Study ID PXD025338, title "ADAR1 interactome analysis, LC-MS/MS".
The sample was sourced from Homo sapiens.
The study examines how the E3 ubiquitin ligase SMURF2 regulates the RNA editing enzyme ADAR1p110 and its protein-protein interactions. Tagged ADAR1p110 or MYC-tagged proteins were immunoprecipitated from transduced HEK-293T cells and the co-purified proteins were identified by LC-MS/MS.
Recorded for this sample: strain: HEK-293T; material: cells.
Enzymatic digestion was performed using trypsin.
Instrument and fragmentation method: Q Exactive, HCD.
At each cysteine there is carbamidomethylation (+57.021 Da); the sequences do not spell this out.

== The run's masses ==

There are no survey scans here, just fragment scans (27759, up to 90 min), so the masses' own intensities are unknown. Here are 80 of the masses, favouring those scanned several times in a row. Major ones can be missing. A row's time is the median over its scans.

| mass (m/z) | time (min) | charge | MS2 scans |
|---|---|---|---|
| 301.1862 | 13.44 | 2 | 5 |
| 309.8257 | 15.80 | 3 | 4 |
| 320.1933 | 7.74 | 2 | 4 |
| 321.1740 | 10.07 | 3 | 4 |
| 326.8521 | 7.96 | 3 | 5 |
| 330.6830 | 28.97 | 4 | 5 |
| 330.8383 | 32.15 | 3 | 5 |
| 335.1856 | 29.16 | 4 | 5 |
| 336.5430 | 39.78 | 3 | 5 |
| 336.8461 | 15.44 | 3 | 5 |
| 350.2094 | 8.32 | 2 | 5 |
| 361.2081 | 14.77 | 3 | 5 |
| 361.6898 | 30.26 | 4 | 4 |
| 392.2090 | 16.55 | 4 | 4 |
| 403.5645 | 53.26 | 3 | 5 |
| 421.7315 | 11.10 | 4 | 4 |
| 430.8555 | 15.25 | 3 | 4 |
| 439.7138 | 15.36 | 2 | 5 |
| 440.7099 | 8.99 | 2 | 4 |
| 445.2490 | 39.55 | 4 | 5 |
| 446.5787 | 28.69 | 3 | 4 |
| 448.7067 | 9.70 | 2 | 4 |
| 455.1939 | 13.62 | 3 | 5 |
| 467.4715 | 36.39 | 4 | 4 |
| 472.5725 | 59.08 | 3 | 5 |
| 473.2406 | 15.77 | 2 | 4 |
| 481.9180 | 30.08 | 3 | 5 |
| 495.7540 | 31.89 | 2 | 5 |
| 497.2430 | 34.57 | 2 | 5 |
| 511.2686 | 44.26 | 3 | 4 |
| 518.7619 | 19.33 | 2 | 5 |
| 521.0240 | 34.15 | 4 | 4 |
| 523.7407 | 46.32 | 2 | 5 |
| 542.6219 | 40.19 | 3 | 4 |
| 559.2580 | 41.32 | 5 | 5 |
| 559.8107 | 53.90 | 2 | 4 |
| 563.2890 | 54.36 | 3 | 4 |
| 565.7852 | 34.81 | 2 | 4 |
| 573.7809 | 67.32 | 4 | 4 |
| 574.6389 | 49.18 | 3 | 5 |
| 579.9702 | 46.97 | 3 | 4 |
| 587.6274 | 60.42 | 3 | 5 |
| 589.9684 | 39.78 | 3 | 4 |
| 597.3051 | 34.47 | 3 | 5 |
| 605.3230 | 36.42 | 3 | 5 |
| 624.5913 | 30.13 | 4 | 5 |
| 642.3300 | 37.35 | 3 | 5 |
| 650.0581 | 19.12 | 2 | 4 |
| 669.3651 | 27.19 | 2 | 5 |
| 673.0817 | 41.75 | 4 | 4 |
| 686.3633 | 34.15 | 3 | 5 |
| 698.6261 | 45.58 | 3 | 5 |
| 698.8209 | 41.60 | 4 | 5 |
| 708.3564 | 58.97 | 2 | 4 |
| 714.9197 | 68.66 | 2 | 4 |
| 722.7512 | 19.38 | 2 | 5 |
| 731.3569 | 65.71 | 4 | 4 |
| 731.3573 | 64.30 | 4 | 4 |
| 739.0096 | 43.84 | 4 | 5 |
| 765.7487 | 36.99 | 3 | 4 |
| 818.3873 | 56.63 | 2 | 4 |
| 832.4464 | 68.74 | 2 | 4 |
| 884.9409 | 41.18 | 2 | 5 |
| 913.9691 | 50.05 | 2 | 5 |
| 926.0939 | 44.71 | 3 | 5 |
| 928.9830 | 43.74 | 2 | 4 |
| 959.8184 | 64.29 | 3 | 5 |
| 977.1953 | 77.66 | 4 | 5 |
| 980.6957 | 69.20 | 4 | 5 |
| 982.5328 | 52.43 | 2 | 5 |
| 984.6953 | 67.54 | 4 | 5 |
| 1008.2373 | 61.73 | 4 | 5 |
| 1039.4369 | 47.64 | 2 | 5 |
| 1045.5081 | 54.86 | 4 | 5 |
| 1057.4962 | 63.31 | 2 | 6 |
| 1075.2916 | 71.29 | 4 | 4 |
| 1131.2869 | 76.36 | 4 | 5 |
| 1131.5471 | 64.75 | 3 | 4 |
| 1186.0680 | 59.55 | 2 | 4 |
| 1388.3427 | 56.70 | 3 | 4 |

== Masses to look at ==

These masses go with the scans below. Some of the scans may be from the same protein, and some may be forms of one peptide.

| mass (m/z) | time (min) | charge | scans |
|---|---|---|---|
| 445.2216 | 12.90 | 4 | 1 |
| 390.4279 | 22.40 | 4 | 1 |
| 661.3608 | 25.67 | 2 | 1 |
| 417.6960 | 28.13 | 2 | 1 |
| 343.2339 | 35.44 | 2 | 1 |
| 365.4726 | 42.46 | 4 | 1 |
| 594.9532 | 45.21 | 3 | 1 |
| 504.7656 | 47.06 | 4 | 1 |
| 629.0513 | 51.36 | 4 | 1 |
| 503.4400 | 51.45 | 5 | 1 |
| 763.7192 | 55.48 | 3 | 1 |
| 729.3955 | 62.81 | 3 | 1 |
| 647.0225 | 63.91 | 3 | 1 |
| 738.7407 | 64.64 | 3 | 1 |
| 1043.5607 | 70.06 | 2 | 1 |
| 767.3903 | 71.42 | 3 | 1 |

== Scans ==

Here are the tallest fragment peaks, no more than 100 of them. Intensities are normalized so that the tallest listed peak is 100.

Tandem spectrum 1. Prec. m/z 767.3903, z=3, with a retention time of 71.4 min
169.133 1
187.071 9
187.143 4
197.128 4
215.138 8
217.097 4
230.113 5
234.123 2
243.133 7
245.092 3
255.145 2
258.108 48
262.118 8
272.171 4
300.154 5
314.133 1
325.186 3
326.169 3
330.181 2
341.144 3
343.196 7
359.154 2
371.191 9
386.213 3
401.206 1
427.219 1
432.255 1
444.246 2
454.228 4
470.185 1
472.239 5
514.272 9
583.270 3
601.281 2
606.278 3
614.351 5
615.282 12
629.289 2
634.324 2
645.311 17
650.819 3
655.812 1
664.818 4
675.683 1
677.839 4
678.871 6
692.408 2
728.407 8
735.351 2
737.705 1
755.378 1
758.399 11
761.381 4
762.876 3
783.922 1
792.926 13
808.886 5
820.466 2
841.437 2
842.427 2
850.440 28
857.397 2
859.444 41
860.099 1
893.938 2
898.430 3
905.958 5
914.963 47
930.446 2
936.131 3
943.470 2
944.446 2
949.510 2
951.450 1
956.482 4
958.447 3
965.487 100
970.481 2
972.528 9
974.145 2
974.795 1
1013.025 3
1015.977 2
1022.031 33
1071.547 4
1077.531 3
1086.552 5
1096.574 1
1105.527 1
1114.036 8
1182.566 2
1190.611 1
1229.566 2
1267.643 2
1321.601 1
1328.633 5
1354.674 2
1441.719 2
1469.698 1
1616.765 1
Leading candidate: AGELTEDEVERVITIMQNPR
Confidence: near certain
From: Small ribosomal subunit protein uS13 (RPS18, P62269)
Peak assignments: 965.487: y16++ | 258.108: b3 | 914.963: y15++ | 859.444: y7 | 1022.031: y17++ | 850.440: y14++ | 645.311: y5 | 792.926: y13++ | 615.282: b11++ | 758.399: y6 | 972.528: y8 | 371.191: b4 | 187.071: internal GE | 514.272: y4 | 215.138: internal LT | 728.407: y12++ | 243.133: internal EL | 343.196: a4 | 678.871: y11++ | 300.154: internal GEL | 472.239: b5 | 1328.633: b12 | 614.351: y10++ | 230.113: a3 | 1086.552: y18++ | 905.958: y15-H2O++ | 761.381: precursor-H2O+++ | 454.228: b5-H2O | 956.482: y16-H2O++ | 197.128: internal LT-H2O | 272.171: y2 | 187.143: internal LT-CO | 664.818: b12++ | 1013.025: y17-H2O++ | 386.213: y3 | 606.278: b11-H2O++ | 583.270: b6-H2O | 762.876: b14-H2O++ | 1229.566: b11 | 601.281: b6 | 1441.719: b13 | 841.437: y7-H2O | 255.145: y2-NH3 | 893.938: b16++ | 444.246: a5 | 655.812: b12-H2O++ | 783.922: y13-H2O++

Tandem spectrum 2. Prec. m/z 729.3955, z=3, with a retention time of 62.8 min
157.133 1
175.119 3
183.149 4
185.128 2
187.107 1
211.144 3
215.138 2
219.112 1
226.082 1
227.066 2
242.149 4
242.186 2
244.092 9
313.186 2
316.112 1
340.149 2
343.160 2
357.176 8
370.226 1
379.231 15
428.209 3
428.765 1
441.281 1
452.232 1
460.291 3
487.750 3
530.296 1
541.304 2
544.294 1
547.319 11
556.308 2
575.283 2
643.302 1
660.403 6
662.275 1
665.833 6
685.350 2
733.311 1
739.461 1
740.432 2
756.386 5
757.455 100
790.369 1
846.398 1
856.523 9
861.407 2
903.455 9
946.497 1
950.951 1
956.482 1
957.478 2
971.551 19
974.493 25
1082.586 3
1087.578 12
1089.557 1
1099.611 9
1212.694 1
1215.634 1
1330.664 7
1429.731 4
Leading candidate: IKAQDEAFALQDVPLSSVVR
Confidence: near certain
From: Large ribosomal subunit protein uL11m (MRPL11, Q9Y3B7)
Peak assignments: 757.455: y7 | 974.493: b9 | 971.551: y9 | 379.231: y7++ | 1087.578: b10 | 547.319: y5 | 903.455: b8 | 244.092: internal QD | 1099.611: y10 | 856.523: y8 | 357.176: internal LQD | 1330.664: b12 | 660.403: y6 | 665.833: b12++ | 756.386: b7 | 183.149: internal PL-CO | 242.149: internal LQ | 1429.731: b13 | 487.750: b9++ | 175.119: y1 | 211.144: internal PL | 460.291: y4 | 1082.586: y10-NH3 | 343.160: internal QDV | 541.304: y10-H2O++ | 740.432: y7-NH3 | 685.350: b6 | 556.308: b5 | 242.186: b2 | 313.186: internal ALQ | 185.128: internal AL | 1212.694: y11 | 219.112: internal AF | 316.112: internal DEA | 157.133: internal AL-CO | 956.482: b9-H2O | 428.765: y8++ | 1215.634: b11 | 187.107: internal SV | 370.226: y7-H2O++ | 441.281: b4 | 544.294: b10++ | 452.232: b8++ | 946.497: a9 | 530.296: y5-NH3

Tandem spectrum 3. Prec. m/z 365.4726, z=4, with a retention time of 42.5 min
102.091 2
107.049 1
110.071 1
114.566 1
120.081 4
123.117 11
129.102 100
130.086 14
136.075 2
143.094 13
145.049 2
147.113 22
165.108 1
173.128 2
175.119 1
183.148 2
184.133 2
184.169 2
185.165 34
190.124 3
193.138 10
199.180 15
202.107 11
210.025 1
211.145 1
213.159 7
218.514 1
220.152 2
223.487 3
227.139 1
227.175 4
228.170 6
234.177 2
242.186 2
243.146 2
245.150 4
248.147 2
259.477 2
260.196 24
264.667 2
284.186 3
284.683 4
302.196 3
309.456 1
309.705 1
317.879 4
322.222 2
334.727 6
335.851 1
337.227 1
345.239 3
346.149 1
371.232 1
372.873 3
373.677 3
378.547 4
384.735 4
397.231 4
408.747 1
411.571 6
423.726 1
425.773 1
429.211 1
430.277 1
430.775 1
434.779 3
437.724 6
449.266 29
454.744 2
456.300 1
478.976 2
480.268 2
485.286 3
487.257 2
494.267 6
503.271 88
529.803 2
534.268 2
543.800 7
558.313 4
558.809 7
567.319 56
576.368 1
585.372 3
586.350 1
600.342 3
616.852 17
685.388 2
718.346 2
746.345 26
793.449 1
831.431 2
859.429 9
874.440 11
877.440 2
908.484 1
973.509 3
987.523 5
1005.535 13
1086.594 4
Leading candidate: ILVKPDRTFEIK
Confidence: near certain
From: Large ribosomal subunit protein uL11m (MRPL11, Q9Y3B7)
Peak assignments: 129.102: y1-H2O | 503.271: y8++ | 567.319: y9++ | 185.165: internal LV-CO | 449.266: y11+++ | 746.345: internal PDRTFE | 260.196: y2 | 147.113: y1 | 616.852: y10++ | 199.180: a2 | 130.086: y1-NH3 | 1005.535: y8 | 558.809: y9-NH3++ | 213.159: internal LV | 228.170: internal VK | 494.267: y8-H2O++ | 411.571: y10+++ | 987.523: y8-H2O | 120.081: imm(F) | 378.547: y9+++ | 397.231: y6++ | 558.313: y9-H2O++ | 227.175: b2 | 600.342: b10++ | 242.186: y2-H2O | 534.268: internal RTFE | 454.744: y7++ | 908.484: y7 | 793.449: y6 | 335.851: y8+++ | 371.232: y3-H2O

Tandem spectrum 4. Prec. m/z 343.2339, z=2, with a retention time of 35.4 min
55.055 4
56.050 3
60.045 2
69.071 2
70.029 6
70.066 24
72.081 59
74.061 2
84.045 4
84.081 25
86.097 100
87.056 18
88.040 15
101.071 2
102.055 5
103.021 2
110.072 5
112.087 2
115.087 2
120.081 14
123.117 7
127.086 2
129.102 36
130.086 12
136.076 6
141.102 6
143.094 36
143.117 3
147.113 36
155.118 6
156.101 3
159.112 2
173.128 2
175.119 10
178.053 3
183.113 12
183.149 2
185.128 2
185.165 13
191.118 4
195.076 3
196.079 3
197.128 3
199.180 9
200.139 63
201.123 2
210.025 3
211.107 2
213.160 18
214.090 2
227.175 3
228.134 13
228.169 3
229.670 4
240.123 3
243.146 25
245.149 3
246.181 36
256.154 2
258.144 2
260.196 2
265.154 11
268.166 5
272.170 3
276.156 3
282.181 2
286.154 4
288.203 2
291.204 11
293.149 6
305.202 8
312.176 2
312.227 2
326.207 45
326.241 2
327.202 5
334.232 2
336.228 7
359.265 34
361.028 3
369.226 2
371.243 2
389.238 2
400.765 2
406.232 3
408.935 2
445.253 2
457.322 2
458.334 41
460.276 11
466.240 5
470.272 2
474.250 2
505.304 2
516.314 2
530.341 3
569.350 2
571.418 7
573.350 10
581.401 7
Leading candidate: GGLVVLK
Confidence: very likely
From: Polypeptide N-acetylgalactosaminyltransferase 11 (GALNT11, Q8NCW6)
Peak assignments: 86.097: imm(L/I) | 200.139: a3 | 72.081: imm(V) | 458.334: y4 | 129.102: y1-H2O | 147.113: y1 | 359.265: y3 | 84.081: imm(K-NH3) | 213.160: internal LV | 87.056: a2 | 185.165: internal LV-CO | 228.134: b3 | 130.086: y1-NH3 | 571.418: y5 | 327.202: b4 | 229.670: y4++ | 312.227: internal LVV | 334.232: precursor-H2O++ | 260.196: y2

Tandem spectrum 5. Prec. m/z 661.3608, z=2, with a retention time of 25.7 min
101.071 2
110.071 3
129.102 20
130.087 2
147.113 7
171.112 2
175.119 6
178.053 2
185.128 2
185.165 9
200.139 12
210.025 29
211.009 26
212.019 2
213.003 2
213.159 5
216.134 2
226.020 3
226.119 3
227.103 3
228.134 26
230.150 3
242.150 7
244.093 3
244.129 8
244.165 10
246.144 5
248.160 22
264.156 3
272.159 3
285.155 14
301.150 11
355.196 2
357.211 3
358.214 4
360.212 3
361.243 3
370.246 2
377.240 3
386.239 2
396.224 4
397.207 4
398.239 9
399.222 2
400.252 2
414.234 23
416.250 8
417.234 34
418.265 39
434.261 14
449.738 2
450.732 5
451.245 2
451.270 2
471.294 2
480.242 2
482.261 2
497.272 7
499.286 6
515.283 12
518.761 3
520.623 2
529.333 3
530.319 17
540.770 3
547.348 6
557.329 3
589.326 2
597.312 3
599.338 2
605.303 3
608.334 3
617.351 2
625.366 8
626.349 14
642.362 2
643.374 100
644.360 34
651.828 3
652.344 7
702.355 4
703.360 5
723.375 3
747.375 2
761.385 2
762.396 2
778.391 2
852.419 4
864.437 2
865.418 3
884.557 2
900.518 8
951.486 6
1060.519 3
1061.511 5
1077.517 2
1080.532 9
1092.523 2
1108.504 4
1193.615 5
Leading candidate: KLEVEYEQKR
Confidence: very likely
From: WW domain-binding protein 11 (WBP11, Q9Y2W2)
Peak assignments: 1080.532: y8 | 652.344: precursor-H2O++ | 175.119: y1 | 951.486: y7 | 1193.615: y9 | 852.419: y6 | 723.375: y5 | 597.312: y9++ | 540.770: y8++ | 599.338: b5 | 762.396: b6 | 101.071: imm(Q)

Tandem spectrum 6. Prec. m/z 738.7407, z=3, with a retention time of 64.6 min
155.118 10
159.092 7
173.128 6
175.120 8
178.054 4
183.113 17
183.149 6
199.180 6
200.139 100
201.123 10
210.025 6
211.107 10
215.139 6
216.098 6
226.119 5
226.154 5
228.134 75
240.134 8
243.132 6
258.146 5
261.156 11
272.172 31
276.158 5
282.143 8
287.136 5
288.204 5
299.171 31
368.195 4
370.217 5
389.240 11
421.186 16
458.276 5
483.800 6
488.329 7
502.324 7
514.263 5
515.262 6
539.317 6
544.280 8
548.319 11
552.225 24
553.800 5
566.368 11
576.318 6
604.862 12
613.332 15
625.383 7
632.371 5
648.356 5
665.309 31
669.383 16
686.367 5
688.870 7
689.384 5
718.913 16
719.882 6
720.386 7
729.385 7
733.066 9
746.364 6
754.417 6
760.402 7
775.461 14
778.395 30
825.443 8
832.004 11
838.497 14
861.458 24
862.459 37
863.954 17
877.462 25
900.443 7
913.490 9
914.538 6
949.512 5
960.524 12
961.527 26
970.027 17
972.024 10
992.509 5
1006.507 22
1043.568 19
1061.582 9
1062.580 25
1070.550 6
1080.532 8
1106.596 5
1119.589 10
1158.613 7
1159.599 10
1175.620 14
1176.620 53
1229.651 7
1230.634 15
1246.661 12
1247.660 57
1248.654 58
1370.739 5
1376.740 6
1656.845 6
Leading candidate: KFLVHNVKELEVLLMCNK
Confidence: near certain
From: Large ribosomal subunit protein eL32 (RPL32, P62910)
Peak assignments: 665.309: y5 | 778.395: y6 | 961.527: y16-NH3++ | 877.462: y7 | 552.225: y4 | 1006.507: y8 | 1043.568: y17++ | 863.954: y14++ | 970.027: y16++ | 718.913: b12++ | 669.383: b11++ | 421.186: y3 | 1230.634: y10-H2O | 775.461: b13++ | 838.497: b7 | 604.862: b10++ | 261.156: y2 | 548.319: b9++ | 832.004: b14++ | 1119.589: y9 | 733.066: precursor-NH3+++ | 913.490: y15++ | 488.329: b4 | 625.383: b5 | 688.870: y11++ | 1376.740: y11 | 539.317: b9-H2O++ | 483.800: b8++ | 370.217: b6++
Likely interfering peptide: NLANTVTEEILEK [z=2] - 228.134: b2 | 276.158: y2 | 299.171: b3 | 389.240: y3 | 502.324: y4 | 514.263: b5 | 613.332: b6 | 861.458: y7 | 960.524: y8 | 1175.620: y10 | 1246.661: y11

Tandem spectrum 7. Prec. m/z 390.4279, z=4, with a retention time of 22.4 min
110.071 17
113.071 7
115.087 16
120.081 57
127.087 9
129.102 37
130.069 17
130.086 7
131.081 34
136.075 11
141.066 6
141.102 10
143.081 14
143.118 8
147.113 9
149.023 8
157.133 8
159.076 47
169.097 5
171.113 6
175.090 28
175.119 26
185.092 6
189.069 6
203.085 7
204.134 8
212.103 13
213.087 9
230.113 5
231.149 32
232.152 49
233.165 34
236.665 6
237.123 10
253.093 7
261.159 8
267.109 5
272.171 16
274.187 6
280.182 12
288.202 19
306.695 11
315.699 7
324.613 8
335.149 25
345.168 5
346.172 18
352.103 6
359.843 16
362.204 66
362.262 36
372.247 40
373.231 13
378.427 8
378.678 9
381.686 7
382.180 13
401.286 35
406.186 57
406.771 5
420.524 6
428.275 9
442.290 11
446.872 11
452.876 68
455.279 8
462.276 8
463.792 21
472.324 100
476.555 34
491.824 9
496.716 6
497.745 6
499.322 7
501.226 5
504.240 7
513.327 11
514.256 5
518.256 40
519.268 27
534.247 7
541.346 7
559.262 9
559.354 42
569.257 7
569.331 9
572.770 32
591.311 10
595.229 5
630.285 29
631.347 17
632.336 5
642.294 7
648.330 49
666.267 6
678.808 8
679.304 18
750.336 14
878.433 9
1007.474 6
Leading candidate: MAPDHEKACIACR
Confidence: near certain
From: DnaJ homolog subfamily C member 7 (DNAJC7, Q99615)
Peak assignments: 452.876: y11+++ | 406.186: y3 | 476.555: y12+++ | 572.770: y9++ | 630.285: y10++ | 175.090: a2 | 519.268: y4 | 175.119: y1 | 335.149: y2 | 679.304: y5 | 110.071: imm(H) | 750.336: y6 | 382.180: y9+++ | 878.433: y7 | 678.808: y11++ | 203.085: b2 | 504.240: y8++ | 1007.474: y8 | 420.524: y10+++

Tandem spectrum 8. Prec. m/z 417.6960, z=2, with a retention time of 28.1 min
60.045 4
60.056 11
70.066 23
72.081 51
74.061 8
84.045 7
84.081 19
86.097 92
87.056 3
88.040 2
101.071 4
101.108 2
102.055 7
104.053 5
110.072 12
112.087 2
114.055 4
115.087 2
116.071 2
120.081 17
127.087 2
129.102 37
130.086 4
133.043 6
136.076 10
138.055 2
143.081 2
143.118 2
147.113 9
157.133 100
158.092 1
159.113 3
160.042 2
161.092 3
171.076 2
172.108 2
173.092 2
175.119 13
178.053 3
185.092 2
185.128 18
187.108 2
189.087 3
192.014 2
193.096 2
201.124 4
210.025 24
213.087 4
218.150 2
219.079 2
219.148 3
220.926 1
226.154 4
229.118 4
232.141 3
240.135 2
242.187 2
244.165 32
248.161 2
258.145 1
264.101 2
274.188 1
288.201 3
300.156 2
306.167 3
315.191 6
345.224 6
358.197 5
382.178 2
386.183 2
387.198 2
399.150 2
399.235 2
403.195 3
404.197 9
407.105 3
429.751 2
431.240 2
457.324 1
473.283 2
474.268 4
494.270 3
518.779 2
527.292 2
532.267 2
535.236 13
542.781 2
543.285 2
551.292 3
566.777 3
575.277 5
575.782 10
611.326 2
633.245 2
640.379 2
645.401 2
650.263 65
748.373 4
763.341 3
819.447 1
Leading candidate: AIDMCPK
Confidence: near certain
From: DnaJ homolog subfamily C member 7 (DNAJC7, Q99615)
Peak assignments: 157.133: a2 | 86.097: imm(L/I) | 650.263: y5 | 129.102: y1-H2O | 244.165: y2 | 70.066: imm(P) | 84.081: imm(K-NH3) | 185.128: b2 | 535.236: y4 | 147.113: y1 | 404.197: y3 | 133.043: imm(C(cam)) | 104.053: imm(M) | 130.086: y1-NH3 | 226.154: y2-H2O | 201.124: internal ID-CO | 229.118: internal ID | 407.105: internal DMC | 763.341: y6 | 300.156: b3 | 88.040: imm(D) | 101.108: imm(K) | 382.178: y6++ | 386.183: y3-H2O

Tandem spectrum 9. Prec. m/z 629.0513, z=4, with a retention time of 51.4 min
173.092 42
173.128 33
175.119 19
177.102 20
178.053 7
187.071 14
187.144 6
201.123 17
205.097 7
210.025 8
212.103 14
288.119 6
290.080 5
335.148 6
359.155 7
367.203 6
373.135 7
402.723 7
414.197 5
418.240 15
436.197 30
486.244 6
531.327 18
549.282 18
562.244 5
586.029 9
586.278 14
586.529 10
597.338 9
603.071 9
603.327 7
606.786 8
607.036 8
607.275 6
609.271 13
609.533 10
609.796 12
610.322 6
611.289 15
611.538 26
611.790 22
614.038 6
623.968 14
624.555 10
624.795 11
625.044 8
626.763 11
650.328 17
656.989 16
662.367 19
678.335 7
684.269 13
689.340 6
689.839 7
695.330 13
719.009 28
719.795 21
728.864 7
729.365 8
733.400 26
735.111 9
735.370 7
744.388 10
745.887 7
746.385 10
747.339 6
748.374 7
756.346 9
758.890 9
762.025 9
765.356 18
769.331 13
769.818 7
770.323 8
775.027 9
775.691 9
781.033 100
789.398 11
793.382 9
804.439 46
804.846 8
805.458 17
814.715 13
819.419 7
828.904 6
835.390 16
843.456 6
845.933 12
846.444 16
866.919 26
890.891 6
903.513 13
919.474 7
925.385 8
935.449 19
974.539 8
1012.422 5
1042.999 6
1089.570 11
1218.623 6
Leading candidate: ATGEADVHFETHEDAVAAMLKDR
Confidence: near certain
From: G-rich sequence factor 1 (GRSF1, Q12849)
Peak assignments: 781.033: y21+++ | 804.439: y7 | 173.092: b2 | 719.009: y19+++ | 611.538: y22++++ isotope | 866.919: y15++ | 733.400: y6 | 611.790: y22++++ 2nd isotope | 935.449: y16++ | 175.119: y1 | 662.367: y5 | 531.327: y4 | 656.989: y17+++ | 611.289: y22++++ | 418.240: y3 | 586.278: y21++++ isotope | 212.103: b3-H2O | 623.968: y16+++ | 187.071: internal GE | 695.330: y18+++ | 814.715: y22+++ | 903.513: y8 | 1089.570: y10 | 624.795: precursor-NH3++++ | 586.529: y21++++ 2nd isotope | 586.029: y21++++ | 762.025: y20+++ | 793.382: y14++ | 974.539: y9 | 770.323: b14++ | 729.365: y13++ isotope | 625.044: precursor-NH3++++ isotope | 402.723: y7++ | 359.155: b4 | 728.864: y13++ | 373.135: internal GEAD | 678.335: y12++ | 890.891: b17++ | 486.244: y13+++ | 1218.623: y11 | 288.119: internal TGE | 367.203: y6++

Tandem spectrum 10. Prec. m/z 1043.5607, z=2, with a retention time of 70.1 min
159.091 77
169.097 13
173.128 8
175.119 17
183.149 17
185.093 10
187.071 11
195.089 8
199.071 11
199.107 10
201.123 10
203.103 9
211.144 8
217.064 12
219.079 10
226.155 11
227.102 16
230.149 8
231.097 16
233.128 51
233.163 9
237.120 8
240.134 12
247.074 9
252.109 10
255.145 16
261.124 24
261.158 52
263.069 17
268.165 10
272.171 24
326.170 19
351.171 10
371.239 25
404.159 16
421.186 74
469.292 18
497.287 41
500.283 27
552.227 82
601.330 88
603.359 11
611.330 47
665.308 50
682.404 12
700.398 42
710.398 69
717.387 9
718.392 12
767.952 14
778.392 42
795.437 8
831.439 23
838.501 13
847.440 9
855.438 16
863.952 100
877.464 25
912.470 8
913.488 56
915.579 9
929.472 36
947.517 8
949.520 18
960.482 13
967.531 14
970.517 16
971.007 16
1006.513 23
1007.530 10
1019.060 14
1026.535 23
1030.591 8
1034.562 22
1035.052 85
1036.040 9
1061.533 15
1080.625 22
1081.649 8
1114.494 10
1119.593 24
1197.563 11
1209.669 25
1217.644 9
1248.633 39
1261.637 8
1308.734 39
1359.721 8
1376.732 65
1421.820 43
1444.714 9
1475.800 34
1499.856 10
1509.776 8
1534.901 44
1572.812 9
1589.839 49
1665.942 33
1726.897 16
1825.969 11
Against scan 6, the neutral mass is about 128.09 Da lighter. Recurring here: scan 6's y4, y5, y6, y7, y8, y9, y11 and y14++. Moved by the same mass, divided by the ion's charge: that scan's b5 to 497.287 (b4 here), b7 to 710.398 (b6 here), b14++ to 767.952 (b13++ here).
Leading candidate: FLVHNVKELEVLLMCNK
Confidence: near certain
From: Large ribosomal subunit protein eL32 (RPL32, P62910)
Peak assignments: 863.952: y14++ | 1035.052: precursor-NH3++ | 552.227: y4 | 421.186: y3 | 710.398: b6 | 1376.732: y11 | 913.488: b15++ | 261.158: b2 | 665.308: y5 | 1589.839: y13 | 611.330: b5 | 1534.901: b13 | 1421.820: b12 | 778.392: y6 | 497.287: b4 | 1248.633: y10 | 1308.734: b11 | 1475.800: y12 | 1665.942: b14 | 1209.669: b10 | 877.464: y7 | 1119.593: y9 | 1006.513: y8 | 1034.562: precursor-H2O++ | 1080.625: b9 | 949.520: b8-H2O | 469.292: a4 | 404.159: y3-NH3 | 1726.897: y14 | 970.517: b16++ | 855.438: y14-NH3++ | 967.531: b8 | 767.952: b13++ | 838.501: b7 | 682.404: a6 | 1825.969: b15 | 252.109: internal HN | 1572.812: y13-NH3 | 233.163: a2

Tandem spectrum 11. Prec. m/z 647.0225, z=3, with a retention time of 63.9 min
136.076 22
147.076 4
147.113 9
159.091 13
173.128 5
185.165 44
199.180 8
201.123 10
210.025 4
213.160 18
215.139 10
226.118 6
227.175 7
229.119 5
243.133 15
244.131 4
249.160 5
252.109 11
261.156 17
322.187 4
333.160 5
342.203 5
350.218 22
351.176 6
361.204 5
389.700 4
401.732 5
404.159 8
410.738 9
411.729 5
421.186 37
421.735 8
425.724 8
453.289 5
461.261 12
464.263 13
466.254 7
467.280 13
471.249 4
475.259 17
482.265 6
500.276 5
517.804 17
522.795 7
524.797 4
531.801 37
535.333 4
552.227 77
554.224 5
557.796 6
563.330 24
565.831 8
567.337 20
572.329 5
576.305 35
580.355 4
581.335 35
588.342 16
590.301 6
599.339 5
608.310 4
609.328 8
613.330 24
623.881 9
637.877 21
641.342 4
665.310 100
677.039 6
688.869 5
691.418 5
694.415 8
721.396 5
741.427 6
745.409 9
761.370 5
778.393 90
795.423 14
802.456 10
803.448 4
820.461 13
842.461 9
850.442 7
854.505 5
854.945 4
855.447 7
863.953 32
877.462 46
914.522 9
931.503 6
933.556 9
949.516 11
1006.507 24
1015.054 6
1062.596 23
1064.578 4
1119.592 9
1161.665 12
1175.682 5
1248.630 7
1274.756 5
Relative to scan 10, the neutral mass is about 147.06 Da lighter. Shared peaks include scan 10's y4, y5, y6, y7, y8, y9, y10 and y14++. Moved by the same mass: that scan's b4 to 350.218 (b3 here), b5 to 464.263 (b4 here), b6 to 563.330 (b5 here), b8 to 820.461 (b7 here), b9 to 933.556 (b8 here).
Leading candidate: LVHNVKELEVLLMCNK
Confidence: near certain
From: Large ribosomal subunit protein eL32 (RPL32, P62910)
Peak assignments: 665.310: y5 | 778.393: y6 | 552.227: y4 | 877.462: y7 | 185.165: a2 | 421.186: y3 | 531.801: b9++ | 576.305: y14+++ | 581.335: b10++ | 863.953: y14++ | 1006.507: y8 | 563.330: b5 | 1062.596: b9 | 350.218: b3 | 637.877: b11++ | 213.160: b2 | 261.156: y2 | 243.133: internal EL | 795.423: y13++ | 820.461: b7 | 464.263: b4 | 467.280: b8++ | 1161.665: b10 | 252.109: internal HN | 215.139: internal EL-CO | 802.456: b7-H2O | 201.123: internal EV-CO | 410.738: b7++ | 147.113: y1 | 1119.592: y9 | 933.556: b8 | 609.328: y15+++ | 694.415: b12++ | 199.180: internal LL-CO | 404.159: y3-NH3 | 522.795: b9-H2O++ | 855.447: y14-NH3++ | 1248.630: y10 | 227.175: internal LL | 351.176: internal VHN | 229.119: internal EV | 333.160: y5++ | 401.732: b7-H2O++ | 688.869: y11++ | 342.203: internal LEV | 1274.756: b11 | 761.370: y6-NH3 | 572.329: b10-H2O++ | 691.418: b6 | 244.131: y2-NH3 | 535.333: a5 | 854.945: y14-H2O++ | 641.342: precursor-NH3+++ | 803.448: b7-NH3 | 389.700: y6++

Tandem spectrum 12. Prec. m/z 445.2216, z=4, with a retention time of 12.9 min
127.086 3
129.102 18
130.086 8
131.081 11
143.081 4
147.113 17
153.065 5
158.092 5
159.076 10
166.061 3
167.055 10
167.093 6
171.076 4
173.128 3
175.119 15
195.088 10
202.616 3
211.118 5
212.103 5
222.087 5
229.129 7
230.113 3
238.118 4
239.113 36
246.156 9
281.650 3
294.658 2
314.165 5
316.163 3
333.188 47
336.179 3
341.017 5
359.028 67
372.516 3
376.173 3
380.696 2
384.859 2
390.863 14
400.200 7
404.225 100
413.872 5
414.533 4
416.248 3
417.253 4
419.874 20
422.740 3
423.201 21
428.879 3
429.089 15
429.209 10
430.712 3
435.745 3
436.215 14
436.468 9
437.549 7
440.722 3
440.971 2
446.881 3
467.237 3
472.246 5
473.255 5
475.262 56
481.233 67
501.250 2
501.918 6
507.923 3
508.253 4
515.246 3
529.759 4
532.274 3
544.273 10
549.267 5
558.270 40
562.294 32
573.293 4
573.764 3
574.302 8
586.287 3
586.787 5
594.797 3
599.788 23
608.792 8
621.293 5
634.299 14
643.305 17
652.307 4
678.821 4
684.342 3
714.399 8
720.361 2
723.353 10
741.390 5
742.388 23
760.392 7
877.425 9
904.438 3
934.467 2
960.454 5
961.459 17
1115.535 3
Leading candidate: THHRVESGGPGTSAASAR
Confidence: near certain
From: Multiple myeloma tumor-associated protein 2 (MMTAG2, Q9BU76)
Peak assignments: 404.225: y4 | 481.233: b9++ | 475.262: y5 | 333.188: y3 | 558.270: b11++ | 239.113: b2 | 562.294: y6 | 599.788: b12-H2O++ | 961.459: b9 | 643.305: b13-H2O++ | 175.119: y1 | 131.081: internal GT-CO | 159.076: internal GT | 723.353: b15++ | 429.209: y10-NH3++ | 246.156: y2 | 608.792: b12++ | 229.129: y2-NH3 | 211.118: b5+++ | 158.092: y1-NH3 | 212.103: internal GGP | 549.267: b11-H2O++ | 143.081: internal AA | 678.821: b14-H2O++ | 529.759: b10++ | 652.307: b13++ | 372.516: b11+++ | 376.173: b3 | 316.163: y3-NH3 | 440.722: precursor-H2O++++ | 515.246: b4-NH3 | 1115.535: b11 | 532.274: b4 | 202.616: y4++ | 281.650: y6++ | 230.113: internal SAA | 904.438: b8 | 720.361: y8 | 380.696: b6++ | 440.971: precursor-NH3++++

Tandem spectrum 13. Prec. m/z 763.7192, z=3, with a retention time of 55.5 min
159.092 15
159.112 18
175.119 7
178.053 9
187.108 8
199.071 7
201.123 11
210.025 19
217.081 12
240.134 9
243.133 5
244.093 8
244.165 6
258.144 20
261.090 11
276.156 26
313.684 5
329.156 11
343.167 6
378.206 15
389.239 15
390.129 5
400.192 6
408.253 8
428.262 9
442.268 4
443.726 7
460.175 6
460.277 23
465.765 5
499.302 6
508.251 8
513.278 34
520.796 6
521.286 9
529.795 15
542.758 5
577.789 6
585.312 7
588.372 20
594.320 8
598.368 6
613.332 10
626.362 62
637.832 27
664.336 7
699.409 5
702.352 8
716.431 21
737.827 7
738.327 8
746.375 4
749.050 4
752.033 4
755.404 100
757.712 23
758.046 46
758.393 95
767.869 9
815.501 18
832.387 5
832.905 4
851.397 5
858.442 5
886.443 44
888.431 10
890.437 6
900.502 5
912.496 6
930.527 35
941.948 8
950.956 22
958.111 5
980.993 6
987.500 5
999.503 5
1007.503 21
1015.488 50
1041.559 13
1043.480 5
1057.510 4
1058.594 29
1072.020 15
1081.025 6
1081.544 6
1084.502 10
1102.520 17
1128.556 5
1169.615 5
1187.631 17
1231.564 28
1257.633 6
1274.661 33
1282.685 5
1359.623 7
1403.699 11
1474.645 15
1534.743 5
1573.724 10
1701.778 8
Leading candidate: RGDALIEMESEQDVQKALEK
Confidence: near certain
From: G-rich sequence factor 1 (GRSF1, Q12849)
Peak assignments: 755.404: b7 | 626.362: b6 | 1015.488: b9 | 758.046: precursor-NH3+++ | 886.443: b8 | 930.527: y8 | 513.278: b5 | 1274.661: y11 | 1058.594: y9 | 1231.564: b11 | 637.832: y11++ | 276.156: y2 | 757.712: precursor-H2O+++ | 460.277: y4 | 950.956: b17++ | 716.431: y6 | 1007.503: b18++ | 588.372: y5 | 258.144: y2-H2O | 815.501: y7 | 1102.520: b10 | 1187.631: y10 | 1072.020: b19++ | 529.795: y9++ | 1474.645: b13 | 389.239: y3 | 378.206: b7++ | 1041.559: y9-NH3 | 217.081: internal ES | 261.090: internal EM | 1403.699: y12 | 329.156: b3 | 1084.502: b10-H2O | 1573.724: b14 | 767.869: y13++ | 521.286: y9-NH3++ | 594.320: y10++ | 408.253: y7++ | 702.352: y12++ | 1701.778: b15 | 244.093: internal QD | 941.948: b17-H2O++ | 738.327: b13++ isotope | 508.251: b9++ | 737.827: b13++ | 199.071: internal ES-H2O | 443.726: b8++ | 1359.623: b12 | 585.312: y10-H2O++ | 598.368: a6 | 400.192: b4 | 980.993: y17++ | 1257.633: y11-NH3 | 520.796: y9-H2O++ | 1534.743: y13 | 699.409: y6-NH3 | 851.397: b15++ | 1169.615: y10-H2O | 313.684: b6++ | 465.765: y8++ | 832.387: y14++ | 243.133: internal IE | 542.758: b10-H2O++ | 442.268: y4-H2O

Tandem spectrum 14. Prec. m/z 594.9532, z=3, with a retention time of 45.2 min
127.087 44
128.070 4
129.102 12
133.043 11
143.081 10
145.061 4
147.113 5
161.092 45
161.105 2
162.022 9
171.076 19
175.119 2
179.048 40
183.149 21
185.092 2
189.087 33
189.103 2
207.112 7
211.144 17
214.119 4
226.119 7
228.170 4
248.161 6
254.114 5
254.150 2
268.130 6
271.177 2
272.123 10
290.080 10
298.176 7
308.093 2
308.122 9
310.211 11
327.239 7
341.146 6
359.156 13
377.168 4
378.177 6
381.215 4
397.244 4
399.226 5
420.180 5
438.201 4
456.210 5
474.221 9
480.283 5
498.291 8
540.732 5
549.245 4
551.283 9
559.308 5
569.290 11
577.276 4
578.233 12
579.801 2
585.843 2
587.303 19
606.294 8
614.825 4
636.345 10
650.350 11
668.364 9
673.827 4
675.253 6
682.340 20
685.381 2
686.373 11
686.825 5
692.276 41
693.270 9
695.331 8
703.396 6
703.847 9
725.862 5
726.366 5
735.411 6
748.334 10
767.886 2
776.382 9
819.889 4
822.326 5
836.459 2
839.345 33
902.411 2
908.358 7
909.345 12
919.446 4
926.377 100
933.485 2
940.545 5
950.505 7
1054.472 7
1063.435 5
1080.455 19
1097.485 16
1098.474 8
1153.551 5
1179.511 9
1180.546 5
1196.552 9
Leading candidate: TSTSPIVK[+43.0058]SFNRNEC
Confidence: very likely
Peak assignments: 926.377: y7 | 161.092: a2 | 692.276: y5 | 179.048: y1 | 839.345: y6 | 189.087: b2 | 183.149: internal PI-CO | 171.076: b2-H2O | 587.303: b6 | 1080.455: y8-NH3 | 211.144: internal PI | 1097.485: y8 | 359.156: b4-H2O | 909.345: y7-NH3 | 578.233: y4 | 686.373: b7 | 133.043: imm(C(cam)) | 569.290: b6-H2O | 310.211: internal PIV | 272.123: b3-H2O | 290.080: y2-H2O | 668.364: b7-H2O | 703.847: y11++ | 1196.552: y9 | 474.221: b5 | 1179.511: y9-NH3 | 695.331: y11-NH3++ | 298.176: internal SPI | 908.358: y7-H2O | 675.253: y5-NH3 | 456.210: b5-H2O | 822.326: y6-NH3 | 559.308: a6 | 399.226: internal TSPI | 540.732: y8-NH3++ | 420.180: y6++ | 377.168: b4 | 549.245: y8++ | 397.244: internal SPIV | 271.177: internal VK[+43.0058] | 185.092: internal SP | 308.093: y2

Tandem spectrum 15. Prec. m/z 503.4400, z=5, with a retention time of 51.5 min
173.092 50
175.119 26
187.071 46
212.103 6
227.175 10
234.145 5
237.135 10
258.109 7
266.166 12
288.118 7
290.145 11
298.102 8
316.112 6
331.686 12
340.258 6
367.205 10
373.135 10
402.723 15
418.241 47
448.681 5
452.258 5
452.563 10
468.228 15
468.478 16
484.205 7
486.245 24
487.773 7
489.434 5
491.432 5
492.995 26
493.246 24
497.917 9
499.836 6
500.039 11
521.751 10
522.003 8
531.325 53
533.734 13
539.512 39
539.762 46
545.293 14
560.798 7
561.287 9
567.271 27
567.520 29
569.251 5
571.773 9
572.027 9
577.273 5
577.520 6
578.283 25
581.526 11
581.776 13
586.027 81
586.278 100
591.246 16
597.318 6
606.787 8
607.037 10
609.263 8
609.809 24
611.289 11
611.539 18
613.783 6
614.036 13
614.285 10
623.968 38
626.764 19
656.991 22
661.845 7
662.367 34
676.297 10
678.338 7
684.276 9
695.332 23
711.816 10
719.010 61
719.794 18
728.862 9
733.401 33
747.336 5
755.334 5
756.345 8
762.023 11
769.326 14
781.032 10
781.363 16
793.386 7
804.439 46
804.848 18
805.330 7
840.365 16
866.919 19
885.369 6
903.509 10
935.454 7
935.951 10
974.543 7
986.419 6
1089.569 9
Same neutral mass as scan 9, in a different charge state and at about the same time. Recurring here: that scan's y15++, y16++, y16+++, y17+++, y18+++, y19+++, y20+++ and y21+++.
Leading candidate: ATGEADVHFETHEDAVAAMLKDR
Confidence: near certain
From: G-rich sequence factor 1 (GRSF1, Q12849)
Peak assignments: 719.010: y19+++ | 531.325: y4 | 173.092: b2 | 418.241: y3 | 804.439: y7 | 187.071: internal GE | 623.968: y16+++ | 662.367: y5 | 733.401: y6 | 175.119: y1 | 578.283: y15+++ | 486.245: y13+++ | 609.809: y11++ | 695.332: y18+++ | 656.991: y17+++ | 866.919: y15++ | 781.363: y21+++ isotope | 402.723: y7++ | 545.293: y10++ | 331.686: y5++ | 266.166: y4++ | 290.145: y2 | 500.039: precursor-NH3^5 | 762.023: y20+++ | 237.135: internal VH | 903.509: y8 | 452.563: y12+++ | 373.135: internal GEAD | 935.951: y16++ isotope | 781.032: y21+++ | 367.205: y6++ | 728.862: y13++ | 1089.569: y10 | 298.102: internal EAD-H2O | 793.386: y14++ | 288.118: internal TGE | 678.338: y12++ | 974.543: y9 | 258.109: internal GEA | 487.773: y9++ | 935.454: y16++ | 212.103: b3-H2O | 316.112: internal EAD | 499.836: precursor-H2O^5 | 452.258: y8++

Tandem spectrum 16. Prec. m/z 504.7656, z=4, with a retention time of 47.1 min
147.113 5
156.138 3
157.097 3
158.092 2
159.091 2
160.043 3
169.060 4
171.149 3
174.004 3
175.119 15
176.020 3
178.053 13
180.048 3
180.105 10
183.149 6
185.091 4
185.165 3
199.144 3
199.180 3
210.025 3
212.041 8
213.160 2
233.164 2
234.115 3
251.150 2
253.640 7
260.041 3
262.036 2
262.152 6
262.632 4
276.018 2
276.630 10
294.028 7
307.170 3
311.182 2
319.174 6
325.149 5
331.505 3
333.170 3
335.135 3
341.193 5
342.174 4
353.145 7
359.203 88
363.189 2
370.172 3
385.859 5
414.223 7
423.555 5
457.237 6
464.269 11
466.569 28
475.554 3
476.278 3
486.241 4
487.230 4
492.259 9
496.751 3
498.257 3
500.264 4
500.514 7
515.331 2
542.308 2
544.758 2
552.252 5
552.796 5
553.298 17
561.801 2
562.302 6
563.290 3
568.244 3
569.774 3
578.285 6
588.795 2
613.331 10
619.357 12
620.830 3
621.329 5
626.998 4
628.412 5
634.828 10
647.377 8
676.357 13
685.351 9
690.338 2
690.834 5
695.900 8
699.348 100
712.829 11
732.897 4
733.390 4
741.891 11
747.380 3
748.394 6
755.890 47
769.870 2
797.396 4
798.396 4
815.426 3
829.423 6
Leading candidate: HREEIGNRYIEIFPSR
Confidence: near certain
From: G-rich sequence factor 1 (GRSF1, Q12849)
Peak assignments: 699.348: b11++ | 359.203: y3 | 755.890: b12++ | 466.569: b11+++ | 175.119: y1 | 676.357: y11++ | 619.357: y5 | 634.828: b10++ | 180.105: y3++ | 276.630: b4++ | 500.514: precursor-NH3++++ | 253.640: y4++ | 829.423: b13++ | 562.302: internal RYIE | 748.394: y6 | 262.152: y2 | 578.285: b9++ | 385.859: b9+++ | 341.193: y3-H2O | 552.252: b4 | 423.555: b10+++ | 690.834: b11-NH3++ | 732.897: y12++ | 342.174: y3-NH3 | 500.264: precursor-H2O++++ | 185.091: internal PS | 626.998: y15+++ | 747.380: b12-NH3++ | 333.170: b5++ | 569.774: b9-NH3++ | 157.097: internal PS-CO | 496.751: b8++ | 331.505: b8+++ | 690.338: b11-H2O++ | 158.092: y1-NH3

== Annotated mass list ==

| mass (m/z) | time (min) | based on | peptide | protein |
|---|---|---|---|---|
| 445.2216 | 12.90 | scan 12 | THHRVESGGPGTSAASAR | MMTAG2 |
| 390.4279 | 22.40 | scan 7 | MAPDHEKACIACR | DNAJC7 |
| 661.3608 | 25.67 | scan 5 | KLEVEYEQKR | WBP11 |
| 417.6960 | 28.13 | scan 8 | AIDMCPK | DNAJC7 |
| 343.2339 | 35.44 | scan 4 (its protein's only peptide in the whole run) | GGLVVLK | GALNT11 (rests on one peptide) |
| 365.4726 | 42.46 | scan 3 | ILVKPDRTFEIK | MRPL11 |
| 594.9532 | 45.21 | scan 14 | TSTSPIVK[+43.0058]SFNRNEC | - |
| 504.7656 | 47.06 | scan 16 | HREEIGNRYIEIFPSR | GRSF1 |
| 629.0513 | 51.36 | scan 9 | ATGEADVHFETHEDAVAAMLKDR | GRSF1 |
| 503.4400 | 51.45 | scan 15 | ATGEADVHFETHEDAVAAMLKDR | GRSF1 |
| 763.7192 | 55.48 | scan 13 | RGDALIEMESEQDVQKALEK | GRSF1 |
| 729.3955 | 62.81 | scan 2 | IKAQDEAFALQDVPLSSVVR | MRPL11 |
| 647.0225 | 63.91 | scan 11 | LVHNVKELEVLLMCNK | RPL32 |
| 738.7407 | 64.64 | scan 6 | KFLVHNVKELEVLLMCNK | RPL32 |
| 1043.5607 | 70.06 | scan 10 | FLVHNVKELEVLLMCNK | RPL32 |
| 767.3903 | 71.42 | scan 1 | AGELTEDEVERVITIMQNPR | RPS18 |

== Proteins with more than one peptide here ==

- Scans 2 and 3: 2 peptides of Large ribosomal subunit protein uL11m (MRPL11, Q9Y3B7). These scans cover residues 70-81 and 123-142 of its 192 residues.
- Scans 6, 10 and 11: 3 peptides of Large ribosomal subunit protein eL32 (RPL32, P62910). These scans cover residues 76-93 of its 135 residues.
- Scans 7 and 8: 2 peptides of DnaJ homolog subfamily C member 7 (DNAJC7, Q99615). These scans cover residues 54-60 and 239-251 of its 494 residues.
- Scans 9, 13, 15 and 16: 3 peptides of G-rich sequence factor 1 (GRSF1, Q12849). These scans cover residues 193-212, 310-325 and 439-461 of its 480 residues.